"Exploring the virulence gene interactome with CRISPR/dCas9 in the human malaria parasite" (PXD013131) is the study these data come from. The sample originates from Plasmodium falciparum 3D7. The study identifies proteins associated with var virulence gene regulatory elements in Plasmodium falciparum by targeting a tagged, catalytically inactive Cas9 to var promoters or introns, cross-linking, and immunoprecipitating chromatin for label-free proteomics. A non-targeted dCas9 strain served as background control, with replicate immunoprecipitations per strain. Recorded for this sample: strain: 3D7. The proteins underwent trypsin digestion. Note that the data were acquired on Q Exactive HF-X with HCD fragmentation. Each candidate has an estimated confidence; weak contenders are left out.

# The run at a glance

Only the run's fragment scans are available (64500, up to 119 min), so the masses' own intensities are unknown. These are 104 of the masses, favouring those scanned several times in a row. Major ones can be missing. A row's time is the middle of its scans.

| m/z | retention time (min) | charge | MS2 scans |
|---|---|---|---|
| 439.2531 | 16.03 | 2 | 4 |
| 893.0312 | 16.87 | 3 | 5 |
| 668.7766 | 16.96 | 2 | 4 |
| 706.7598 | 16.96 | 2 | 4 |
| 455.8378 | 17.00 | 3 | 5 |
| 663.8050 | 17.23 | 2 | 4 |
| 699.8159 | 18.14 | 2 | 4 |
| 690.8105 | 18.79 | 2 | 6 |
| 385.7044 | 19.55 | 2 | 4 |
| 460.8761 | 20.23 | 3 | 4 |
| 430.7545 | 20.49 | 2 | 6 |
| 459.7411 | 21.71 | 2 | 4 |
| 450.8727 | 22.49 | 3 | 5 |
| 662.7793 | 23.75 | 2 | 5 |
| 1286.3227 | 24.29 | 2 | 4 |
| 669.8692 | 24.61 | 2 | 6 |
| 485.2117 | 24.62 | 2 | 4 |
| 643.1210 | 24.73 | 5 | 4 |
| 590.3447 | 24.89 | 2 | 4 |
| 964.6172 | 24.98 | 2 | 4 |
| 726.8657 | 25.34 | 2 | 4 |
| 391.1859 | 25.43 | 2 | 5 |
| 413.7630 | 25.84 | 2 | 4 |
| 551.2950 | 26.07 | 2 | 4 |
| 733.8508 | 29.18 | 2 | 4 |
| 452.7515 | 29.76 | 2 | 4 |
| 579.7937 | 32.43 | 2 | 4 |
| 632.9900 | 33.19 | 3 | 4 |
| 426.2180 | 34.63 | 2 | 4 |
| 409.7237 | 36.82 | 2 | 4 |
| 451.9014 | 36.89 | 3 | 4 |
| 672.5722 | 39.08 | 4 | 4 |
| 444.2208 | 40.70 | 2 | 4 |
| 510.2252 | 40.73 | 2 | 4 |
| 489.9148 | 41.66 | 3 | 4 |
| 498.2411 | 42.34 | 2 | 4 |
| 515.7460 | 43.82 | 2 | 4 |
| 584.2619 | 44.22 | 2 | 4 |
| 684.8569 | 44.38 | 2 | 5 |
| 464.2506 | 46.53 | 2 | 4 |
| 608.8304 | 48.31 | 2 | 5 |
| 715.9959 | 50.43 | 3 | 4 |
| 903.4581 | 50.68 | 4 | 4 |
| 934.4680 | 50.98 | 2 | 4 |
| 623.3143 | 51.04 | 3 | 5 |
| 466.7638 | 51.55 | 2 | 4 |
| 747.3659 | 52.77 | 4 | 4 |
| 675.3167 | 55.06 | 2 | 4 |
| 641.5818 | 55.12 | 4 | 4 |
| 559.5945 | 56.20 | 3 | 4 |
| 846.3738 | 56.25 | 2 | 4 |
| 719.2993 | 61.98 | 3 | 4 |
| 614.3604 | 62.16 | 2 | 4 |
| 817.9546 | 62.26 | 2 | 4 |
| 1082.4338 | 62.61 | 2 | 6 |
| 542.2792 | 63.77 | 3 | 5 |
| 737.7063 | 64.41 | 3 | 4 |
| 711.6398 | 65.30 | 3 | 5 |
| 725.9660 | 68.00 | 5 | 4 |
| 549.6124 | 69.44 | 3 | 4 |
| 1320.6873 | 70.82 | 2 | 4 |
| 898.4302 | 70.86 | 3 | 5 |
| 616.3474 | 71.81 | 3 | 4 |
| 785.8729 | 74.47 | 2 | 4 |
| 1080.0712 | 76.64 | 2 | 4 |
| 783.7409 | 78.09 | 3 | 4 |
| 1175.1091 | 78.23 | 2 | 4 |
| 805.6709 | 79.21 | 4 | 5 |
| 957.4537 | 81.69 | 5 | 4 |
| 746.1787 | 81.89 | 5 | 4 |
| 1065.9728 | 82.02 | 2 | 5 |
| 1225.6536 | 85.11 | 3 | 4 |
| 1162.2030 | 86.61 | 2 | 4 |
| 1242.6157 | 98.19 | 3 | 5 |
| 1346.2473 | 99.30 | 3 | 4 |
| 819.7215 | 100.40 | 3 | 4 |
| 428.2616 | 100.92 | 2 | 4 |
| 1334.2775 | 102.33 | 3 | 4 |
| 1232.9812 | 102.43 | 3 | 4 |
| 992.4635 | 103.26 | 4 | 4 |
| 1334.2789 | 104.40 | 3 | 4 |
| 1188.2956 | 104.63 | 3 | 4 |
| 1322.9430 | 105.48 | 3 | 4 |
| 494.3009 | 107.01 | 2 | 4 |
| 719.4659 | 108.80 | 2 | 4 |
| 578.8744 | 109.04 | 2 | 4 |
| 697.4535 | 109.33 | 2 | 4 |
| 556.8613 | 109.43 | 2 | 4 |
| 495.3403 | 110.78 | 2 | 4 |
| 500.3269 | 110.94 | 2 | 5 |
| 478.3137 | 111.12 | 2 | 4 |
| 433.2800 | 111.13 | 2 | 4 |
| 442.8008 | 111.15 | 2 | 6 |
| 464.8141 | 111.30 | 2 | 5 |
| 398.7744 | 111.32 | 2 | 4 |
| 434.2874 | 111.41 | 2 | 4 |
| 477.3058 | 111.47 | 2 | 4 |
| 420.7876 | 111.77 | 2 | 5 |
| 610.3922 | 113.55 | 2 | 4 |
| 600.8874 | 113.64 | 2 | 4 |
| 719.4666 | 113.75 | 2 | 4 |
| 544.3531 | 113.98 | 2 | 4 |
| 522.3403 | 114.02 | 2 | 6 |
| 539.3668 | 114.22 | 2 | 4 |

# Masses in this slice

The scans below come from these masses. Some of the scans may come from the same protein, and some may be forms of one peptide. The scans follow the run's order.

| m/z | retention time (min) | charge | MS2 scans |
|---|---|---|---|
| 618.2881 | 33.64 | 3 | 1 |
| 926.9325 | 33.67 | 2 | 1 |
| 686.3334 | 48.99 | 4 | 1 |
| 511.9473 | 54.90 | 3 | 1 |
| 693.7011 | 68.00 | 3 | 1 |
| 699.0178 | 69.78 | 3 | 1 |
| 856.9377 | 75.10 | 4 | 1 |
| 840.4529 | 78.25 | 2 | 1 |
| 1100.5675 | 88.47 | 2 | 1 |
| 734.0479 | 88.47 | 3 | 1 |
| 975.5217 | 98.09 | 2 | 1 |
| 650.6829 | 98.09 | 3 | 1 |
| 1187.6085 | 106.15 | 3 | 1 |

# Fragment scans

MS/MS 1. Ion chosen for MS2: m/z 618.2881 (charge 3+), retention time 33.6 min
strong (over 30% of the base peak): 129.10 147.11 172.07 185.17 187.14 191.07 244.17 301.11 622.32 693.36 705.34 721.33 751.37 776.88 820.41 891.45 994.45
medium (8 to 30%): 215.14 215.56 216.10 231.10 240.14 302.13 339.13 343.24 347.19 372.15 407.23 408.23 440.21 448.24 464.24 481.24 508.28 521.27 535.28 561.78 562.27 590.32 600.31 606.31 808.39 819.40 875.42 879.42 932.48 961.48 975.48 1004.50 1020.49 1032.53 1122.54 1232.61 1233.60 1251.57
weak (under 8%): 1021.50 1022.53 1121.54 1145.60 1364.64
Ranking:
* NGETSIEKDADATNYPK (very high, 99%)
Annotated peaks:
- 147.11: y1
- 244.17: y2
- 407.23: y3
- 521.27: y4
- 622.32: y5
- 693.36: y6
- 808.39: y7
- 879.42: y8
- 440.21: y8++
- 994.45: y9
- 1122.54: y10
- 561.78: y10++
- 776.88: y14++
- 172.07: b2
- 301.11: b3
- 129.10: y1-H2O

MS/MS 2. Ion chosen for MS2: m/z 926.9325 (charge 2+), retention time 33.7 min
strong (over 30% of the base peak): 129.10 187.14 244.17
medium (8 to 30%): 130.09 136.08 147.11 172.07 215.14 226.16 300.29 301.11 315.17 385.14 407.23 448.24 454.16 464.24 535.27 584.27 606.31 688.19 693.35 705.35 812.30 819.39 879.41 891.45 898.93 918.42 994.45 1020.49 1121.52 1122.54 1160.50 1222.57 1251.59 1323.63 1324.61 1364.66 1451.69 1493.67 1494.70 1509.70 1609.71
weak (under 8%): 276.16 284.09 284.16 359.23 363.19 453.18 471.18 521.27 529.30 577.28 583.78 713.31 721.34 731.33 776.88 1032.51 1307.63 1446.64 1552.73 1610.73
The same neutral mass as scan 1, at another charge and at about the same time. Recurring here: that scan's y2, y3, y4, y6, y8, y9, y10 and y14++.
Ranking:
* NGETSIEKDADATNYPK (very high, 99%)
Annotated peaks:
- 147.11: y1
- 244.17: y2
- 407.23: y3
- 521.27: y4
- 693.35: y6
- 879.41: y8
- 994.45: y9
- 1122.54: y10
- 1251.59: y11
- 1364.66: y12
- 1451.69: y13
- 1552.73: y14
- 776.88: y14++
- 172.07: b2
- 301.11: b3
- 731.33: b7
- 1160.50: b11
- 1446.64: b14
- 1609.71: b15
- 129.10: y1-H2O
- 130.09: y1-NH3
- 226.16: y2-H2O
- 284.09: b3-NH3
- 385.14: b4-NH3
- 471.18: b5-H2O
- 584.27: b6-H2O
- 713.31: b7-H2O
- 918.42: precursor-NH3++
- 315.17: KDA internal
- 136.08: immonium Y

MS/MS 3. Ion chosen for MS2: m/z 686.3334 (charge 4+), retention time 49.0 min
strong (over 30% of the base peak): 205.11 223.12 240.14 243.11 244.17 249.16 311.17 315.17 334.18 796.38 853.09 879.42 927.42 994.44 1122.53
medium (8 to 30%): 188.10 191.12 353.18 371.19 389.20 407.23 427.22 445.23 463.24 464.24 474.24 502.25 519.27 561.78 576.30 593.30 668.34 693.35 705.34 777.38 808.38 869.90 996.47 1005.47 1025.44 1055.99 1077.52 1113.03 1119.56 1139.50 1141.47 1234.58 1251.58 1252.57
Relative to scan 2, the neutral mass is about 889.45 Da heavier. Recurring here: scan 2's y2, y3, y6, y8, y9, y10 and y11.
Ranking:
* GQGIYIEKN[+0.9840]GETSIEKDADATNYPK (high, 95%)
Annotated peaks:
- 244.17: y2
- 407.23: y3
- 693.35: y6
- 808.38: y7
- 879.42: y8
- 994.44: y9
- 1122.53: y10
- 561.78: y10++
- 1251.58: y11
- 869.90: y16++
- 927.42: y17++
- 1055.99: y19++
- 796.38: y21+++
- 853.09: y23+++
- 243.11: b3
- 519.27: b5
- 1234.58: y11-NH3
- 315.17: KDA internal
- 334.18: GIY internal

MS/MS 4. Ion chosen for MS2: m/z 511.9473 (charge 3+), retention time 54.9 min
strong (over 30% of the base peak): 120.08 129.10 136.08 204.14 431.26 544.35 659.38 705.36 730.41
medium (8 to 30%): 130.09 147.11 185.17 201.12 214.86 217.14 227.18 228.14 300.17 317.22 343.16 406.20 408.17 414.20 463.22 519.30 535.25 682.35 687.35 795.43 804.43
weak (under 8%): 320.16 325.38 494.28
Ranking:
* NKYELGVADINLGK (very high, 99%)
Annotated peaks:
- 147.11: y1
- 204.14: y2
- 317.22: y3
- 431.26: y4
- 544.35: y5
- 659.38: y6
- 730.41: y7
- 535.25: b4
- 705.36: b6
- 804.43: b7
- 129.10: y1-H2O
- 130.09: y1-NH3
- 687.35: b6-H2O
- 228.14: IN internal
- 343.16: DIN internal
- 463.22: YELG internal
- 136.08: immonium Y

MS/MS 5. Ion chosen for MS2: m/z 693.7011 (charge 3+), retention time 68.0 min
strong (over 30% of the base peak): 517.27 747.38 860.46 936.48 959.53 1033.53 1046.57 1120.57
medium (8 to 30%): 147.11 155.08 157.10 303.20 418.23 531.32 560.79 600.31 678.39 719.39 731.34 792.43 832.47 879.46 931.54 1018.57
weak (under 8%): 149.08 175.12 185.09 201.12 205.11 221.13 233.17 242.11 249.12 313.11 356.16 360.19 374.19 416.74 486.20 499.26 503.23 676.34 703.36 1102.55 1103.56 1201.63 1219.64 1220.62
Ranking:
* NERVTFIVSPGSNFIDGVK (very high, 99%)
Annotated peaks:
- 147.11: y1
- 303.20: y3
- 418.23: y4
- 531.32: y5
- 678.39: y6
- 792.43: y7
- 879.46: y8
- 936.48: y9
- 1033.53: y10
- 517.27: y10++
- 1120.57: y11
- 560.79: y11++
- 1219.64: y12
- 499.26: b4
- 600.31: b5
- 747.38: b6
- 374.19: b6++
- 860.46: b7
- 959.53: b8
- 1046.57: b9
- 1102.55: y11-H2O
- 1201.63: y12-H2O
- 719.39: a6
- 832.47: a7
- 931.54: a8
- 1018.57: a9
- 155.08: PG internal
- 157.10: GV internal
- 185.09: SP internal
- 201.12: VT internal
- 221.13: TF-CO internal
- 242.11: SPG internal
- 249.12: TF internal
- 356.16: PGSN internal
- 503.23: PGSNF internal

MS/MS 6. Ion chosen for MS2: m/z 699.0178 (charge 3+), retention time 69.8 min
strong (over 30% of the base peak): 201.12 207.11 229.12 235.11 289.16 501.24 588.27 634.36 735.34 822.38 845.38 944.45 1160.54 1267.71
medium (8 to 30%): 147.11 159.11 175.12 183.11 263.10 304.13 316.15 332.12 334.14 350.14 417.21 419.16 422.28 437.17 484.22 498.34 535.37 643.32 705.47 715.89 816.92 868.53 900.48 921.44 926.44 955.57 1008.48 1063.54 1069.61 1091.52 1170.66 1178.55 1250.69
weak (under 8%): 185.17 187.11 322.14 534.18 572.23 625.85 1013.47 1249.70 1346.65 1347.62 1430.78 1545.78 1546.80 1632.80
Ranking:
* IDSFSDYPTNSYGLIFKK (very high, 99%)
Annotated peaks:
- 147.11: y1
- 422.28: y3
- 535.37: y4
- 705.47: y6
- 868.53: y7
- 955.57: y8
- 1069.61: y9
- 1170.66: y10
- 1267.71: y11
- 634.36: y11++
- 1430.78: y12
- 715.89: y12++
- 816.92: y14++
- 229.12: b2
- 316.15: b3
- 1249.70: y11-H2O
- 1250.69: y11-NH3
- 625.85: y11-NH3++
- 201.12: a2
- 304.13: SFS-H2O internal
- 322.14: SFS internal
- 332.12: DSF-H2O internal
- 350.14: DSF internal
- 437.17: DSFS internal

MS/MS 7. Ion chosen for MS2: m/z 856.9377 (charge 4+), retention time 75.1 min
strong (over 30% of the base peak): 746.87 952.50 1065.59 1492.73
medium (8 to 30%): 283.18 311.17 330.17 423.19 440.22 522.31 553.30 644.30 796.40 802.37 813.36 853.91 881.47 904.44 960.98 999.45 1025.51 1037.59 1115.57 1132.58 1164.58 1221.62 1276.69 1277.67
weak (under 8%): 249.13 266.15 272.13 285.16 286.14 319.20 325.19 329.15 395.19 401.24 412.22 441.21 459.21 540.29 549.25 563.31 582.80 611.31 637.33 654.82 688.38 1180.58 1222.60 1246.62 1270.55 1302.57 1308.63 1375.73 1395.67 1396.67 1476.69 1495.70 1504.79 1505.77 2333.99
Ranking:
* VNALQHFAALPNVELTDVPSSGPMGNKDTFVR (very high, 99%)
Annotated peaks:
- 522.31: y4
- 637.33: y5
- 1164.58: y10
- 582.80: y10++
- 1221.62: y11
- 611.31: y11++
- 1308.63: y12
- 654.82: y12++
- 1395.67: y13
- 1492.73: y14
- 746.87: y14++
- 796.40: y15++
- 853.91: y16++
- 904.44: y17++
- 960.98: y18++
- 1025.51: y19++
- 1180.58: y22++
- 285.16: b3
- 881.47: b8
- 952.50: b9
- 1065.59: b10
- 1276.69: b12
- 688.38: b13++
- 1504.79: b14
- 1037.59: a10
- 249.13: TF internal
- 272.13: PSS internal
- 311.17: PNV internal
- 325.19: LPN internal
- 329.15: PSSG internal
- 330.17: LTD internal
- 440.22: PNVE internal
- 459.21: ELTD internal
- 553.30: PNVEL internal
- 1396.67: y13 M+1

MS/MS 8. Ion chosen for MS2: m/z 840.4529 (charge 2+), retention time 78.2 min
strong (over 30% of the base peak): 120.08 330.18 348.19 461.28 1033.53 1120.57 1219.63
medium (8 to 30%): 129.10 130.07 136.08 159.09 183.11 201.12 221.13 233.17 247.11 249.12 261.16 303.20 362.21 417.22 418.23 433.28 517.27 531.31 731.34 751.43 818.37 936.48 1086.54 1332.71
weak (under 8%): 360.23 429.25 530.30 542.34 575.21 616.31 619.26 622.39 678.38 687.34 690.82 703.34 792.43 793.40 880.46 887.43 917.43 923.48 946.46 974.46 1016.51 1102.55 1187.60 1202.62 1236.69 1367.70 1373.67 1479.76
Relative to scan 5, this peptide measures about 399.19 Da lighter. Recurring here: that scan's y5, y6, y7, y9, y10, y10++, y11 and y12. Shifted by that mass: that scan's b5 to 201.12 (b2 here), b6 to 348.19 (b3 here), b7 to 461.28 (b4 here).
Ranking:
* VTFIVSPGSNFIDGVK (very high, 99%)
Annotated peaks:
- 303.20: y3
- 418.23: y4
- 531.31: y5
- 678.38: y6
- 792.43: y7
- 936.48: y9
- 1033.53: y10
- 517.27: y10++
- 1120.57: y11
- 1219.63: y12
- 1332.71: y13
- 201.12: b2
- 348.19: b3
- 461.28: b4
- 129.10: y1-H2O
- 1016.51: y10-NH3
- 1102.55: y11-H2O
- 1202.62: y12-NH3
- 183.11: b2-H2O
- 330.18: b3-H2O
- 542.34: b5-H2O
- 433.28: a4
- 221.13: TF-CO internal
- 233.17: FI-CO internal
- 249.12: TF internal
- 261.16: FI internal
- 360.23: FIV internal
- 362.21: TFI internal
- 616.31: PGSNFI internal
- 120.08: immonium F

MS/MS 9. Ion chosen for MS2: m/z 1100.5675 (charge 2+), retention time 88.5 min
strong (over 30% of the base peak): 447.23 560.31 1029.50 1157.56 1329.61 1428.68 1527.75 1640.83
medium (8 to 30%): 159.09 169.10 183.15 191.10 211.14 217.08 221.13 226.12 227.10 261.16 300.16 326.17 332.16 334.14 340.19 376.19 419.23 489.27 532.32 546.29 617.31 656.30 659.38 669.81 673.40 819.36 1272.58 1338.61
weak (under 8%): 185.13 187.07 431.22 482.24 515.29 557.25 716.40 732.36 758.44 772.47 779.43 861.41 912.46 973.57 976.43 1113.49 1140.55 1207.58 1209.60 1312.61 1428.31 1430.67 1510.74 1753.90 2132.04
Ranking:
* IADFIIVVGDQPIYSSGYSR (low, 50%)
* IADFLIVVGDQPIYSSGYSR (low, 50%)
These differ only by I and L, which have the same mass.
Annotated peaks (first sequence):
- 482.24: y4
- 656.30: y6
- 819.36: y7
- 1029.50: y9
- 1157.56: y10
- 1272.58: y11
- 1329.61: y12
- 1428.68: y13
- 1527.75: y14
- 1640.83: y15
- 1753.90: y16
- 185.13: b2
- 300.16: b3
- 447.23: b4
- 560.31: b5
- 673.40: b6
- 772.47: b7
- 1140.55: y10-NH3
- 1510.74: y14-NH3
- 419.23: a4
- 532.32: a5
- 183.15: PI-CO internal
- 187.07: AD internal
- 211.14: PI internal
- 226.12: QP internal
- 261.16: FI internal
- 334.14: ADF internal
- 376.19: DFI internal
- 489.27: DFII internal

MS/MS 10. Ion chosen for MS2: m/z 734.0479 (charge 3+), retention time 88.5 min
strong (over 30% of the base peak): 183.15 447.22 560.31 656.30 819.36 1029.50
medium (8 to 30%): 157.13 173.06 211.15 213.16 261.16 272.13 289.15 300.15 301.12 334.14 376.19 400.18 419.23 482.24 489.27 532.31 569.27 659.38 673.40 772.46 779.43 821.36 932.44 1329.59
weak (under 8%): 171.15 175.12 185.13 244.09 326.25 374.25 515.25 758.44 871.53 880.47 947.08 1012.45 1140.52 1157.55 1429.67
Ranking:
* IADFIIVVGDQPIYSSGYSR (low, 50%)
* IADFLIVVGDQPIYSSGYSR (low, 50%)
These differ only by I and L, which have the same mass.
Annotated peaks (first sequence):
- 175.12: y1
- 482.24: y4
- 569.27: y5
- 656.30: y6
- 819.36: y7
- 932.44: y8
- 1029.50: y9
- 515.25: y9++
- 1157.55: y10
- 1329.59: y12
- 185.13: b2
- 300.15: b3
- 447.22: b4
- 560.31: b5
- 673.40: b6
- 772.46: b7
- 871.53: b8
- 1140.52: y10-NH3
- 157.13: a2
- 419.23: a4
- 532.31: a5
- 173.06: GD internal
- 183.15: PI-CO internal
- 211.15: PI internal
- 213.16: IV internal
- 244.09: DQ internal
- 261.16: FI internal
- 272.13: VGD internal
- 301.12: GDQ internal
- 334.14: ADF internal
- 376.19: DFI internal
- 400.18: VGDQ internal
- 489.27: DFII internal

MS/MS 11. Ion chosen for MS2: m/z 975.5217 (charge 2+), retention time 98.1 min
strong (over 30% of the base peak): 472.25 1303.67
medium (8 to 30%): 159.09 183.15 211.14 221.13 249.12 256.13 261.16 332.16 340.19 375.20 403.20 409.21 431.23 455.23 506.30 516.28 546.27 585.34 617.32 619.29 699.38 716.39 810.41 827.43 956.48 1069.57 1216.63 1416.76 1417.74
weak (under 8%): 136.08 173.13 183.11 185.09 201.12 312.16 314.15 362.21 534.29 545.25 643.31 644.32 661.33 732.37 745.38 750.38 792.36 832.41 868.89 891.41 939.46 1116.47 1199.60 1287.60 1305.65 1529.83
Ranking:
* ATTFLLSFLEQNLPNNK (very high, 99%)
Annotated peaks:
- 261.16: y2
- 375.20: y3
- 472.25: y4
- 585.34: y5
- 699.38: y6
- 827.43: y7
- 956.48: y8
- 1069.57: y9
- 1216.63: y10
- 1303.67: y11
- 1416.76: y12
- 1529.83: y13
- 534.29: b5
- 455.23: y4-NH3
- 810.41: y7-NH3
- 939.46: y8-NH3
- 1199.60: y10-NH3
- 256.13: b3-H2O
- 403.20: b4-H2O
- 516.28: b5-H2O
- 716.39: b7-H2O
- 506.30: a5
- 173.13: LS-CO internal
- 183.11: LS-H2O internal
- 183.15: LP-CO internal
- 201.12: LS internal
- 211.14: LP internal
- 221.13: TF-CO internal
- 249.12: TF internal
- 362.21: TFL internal

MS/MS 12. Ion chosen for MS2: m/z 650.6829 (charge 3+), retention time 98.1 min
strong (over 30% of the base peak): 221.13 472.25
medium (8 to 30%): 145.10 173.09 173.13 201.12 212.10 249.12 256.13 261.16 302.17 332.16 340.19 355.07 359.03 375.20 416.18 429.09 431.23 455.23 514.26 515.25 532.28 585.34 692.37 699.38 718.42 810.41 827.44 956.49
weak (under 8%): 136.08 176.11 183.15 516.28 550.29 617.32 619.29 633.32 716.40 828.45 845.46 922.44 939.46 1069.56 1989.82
Same neutral mass as scan 11, at another charge and at about the same time. Recurring here: that scan's y2, y3, y4, y5, y6, y7, y8 and y9.
Ranking:
* ATTFLLSFLEQNLPNNK (very high, 99%)
Annotated peaks:
- 261.16: y2
- 375.20: y3
- 472.25: y4
- 585.34: y5
- 699.38: y6
- 827.44: y7
- 956.49: y8
- 1069.56: y9
- 173.09: b2
- 455.23: y4-NH3
- 810.41: y7-NH3
- 939.46: y8-NH3
- 256.13: b3-H2O
- 516.28: b5-H2O
- 716.40: b7-H2O
- 145.10: a2
- 173.13: LS-CO internal
- 201.12: LS internal
- 212.10: PN internal
- 221.13: TF-CO internal
- 249.12: TF internal

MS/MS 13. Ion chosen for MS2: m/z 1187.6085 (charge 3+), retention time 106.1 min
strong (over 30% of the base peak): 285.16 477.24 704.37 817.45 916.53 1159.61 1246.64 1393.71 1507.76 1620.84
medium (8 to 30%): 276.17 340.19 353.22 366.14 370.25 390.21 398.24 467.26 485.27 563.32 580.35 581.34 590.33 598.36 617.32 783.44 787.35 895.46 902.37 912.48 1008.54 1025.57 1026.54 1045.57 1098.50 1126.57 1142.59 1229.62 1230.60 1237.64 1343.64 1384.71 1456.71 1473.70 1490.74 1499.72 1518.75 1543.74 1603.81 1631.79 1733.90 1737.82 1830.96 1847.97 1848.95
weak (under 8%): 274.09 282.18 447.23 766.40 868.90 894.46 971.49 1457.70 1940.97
Ranking:
* VANLSIGQELTEEDLTNILNFSNEVINLSNTR (very high, 99%)
Annotated peaks:
- 276.17: y2
- 390.21: y3
- 477.24: y4
- 590.33: y5
- 704.37: y6
- 817.45: y7
- 1045.57: y9
- 1159.61: y10
- 1246.64: y11
- 1393.71: y12
- 1507.76: y13
- 1620.84: y14
- 1847.97: y16
- 285.16: b3
- 398.24: b4
- 485.27: b5
- 598.36: b6
- 783.44: b8
- 912.48: b9
- 1025.57: b10
- 1384.71: b13
- 1499.72: b14
- 1940.97: b18
- 1142.59: y10-NH3
- 1229.62: y11-NH3
- 1490.74: y13-NH3
- 1603.81: y14-NH3
- 467.26: b5-H2O
- 580.35: b6-H2O
- 766.40: b8-NH3
- 894.46: b9-H2O
- 895.46: b9-NH3
- 1008.54: b10-NH3
- 1237.64: b12-H2O
- 370.25: a4

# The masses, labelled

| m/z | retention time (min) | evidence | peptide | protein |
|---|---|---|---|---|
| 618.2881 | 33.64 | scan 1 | NGETSIEKDADATNYPK | GAP50 |
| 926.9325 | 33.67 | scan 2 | NGETSIEKDADATNYPK | GAP50 |
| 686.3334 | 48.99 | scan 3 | GQGIYIEKN[+0.9840]GETSIEKDADATNYPK | GAP50 |
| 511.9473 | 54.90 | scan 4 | NKYELGVADINLGK | Nucleolar protein 56 (Q8III3) |
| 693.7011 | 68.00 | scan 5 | NERVTFIVSPGSNFIDGVK | GAP50 |
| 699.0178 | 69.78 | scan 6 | IDSFSDYPTNSYGLIFKK | Nucleolar protein 56 (Q8III3) |
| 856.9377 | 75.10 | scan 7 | VNALQHFAALPNVELTDVPSSGPMGNKDTFVR | GAP50 |
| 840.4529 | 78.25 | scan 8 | VTFIVSPGSNFIDGVK | GAP50 |
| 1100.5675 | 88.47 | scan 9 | IADFIIVVGDQPIYSSGYSR (I or L uncertain) | GAP50 |
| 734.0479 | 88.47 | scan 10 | IADFIIVVGDQPIYSSGYSR (I or L uncertain) | GAP50 |
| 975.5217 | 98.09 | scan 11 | ATTFLLSFLEQNLPNNK | Nucleolar protein 56 (Q8III3) |
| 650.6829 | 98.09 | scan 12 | ATTFLLSFLEQNLPNNK | Nucleolar protein 56 (Q8III3) |
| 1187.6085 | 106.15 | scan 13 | VANLSIGQELTEEDLTNILNFSNEVINLSNTR | Nucleolar protein 56 (Q8III3) |

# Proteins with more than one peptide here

- Scans 1, 2, 3, 5, 7, 8, 9 and 10: 6 peptides of Glideosome-associated protein 50 (GAP50, Q8I2X3). These scans cover residues 55-73, 119-143, 212-231 and 338-369 of its 396 residues.
- Scans 4, 6, 11, 12 and 13: 4 peptides of Nucleolar protein 56 (PF3D7_1118500, Q8III3). These scans cover residues 71-101, 249-280 and 384-401 of its 594 residues.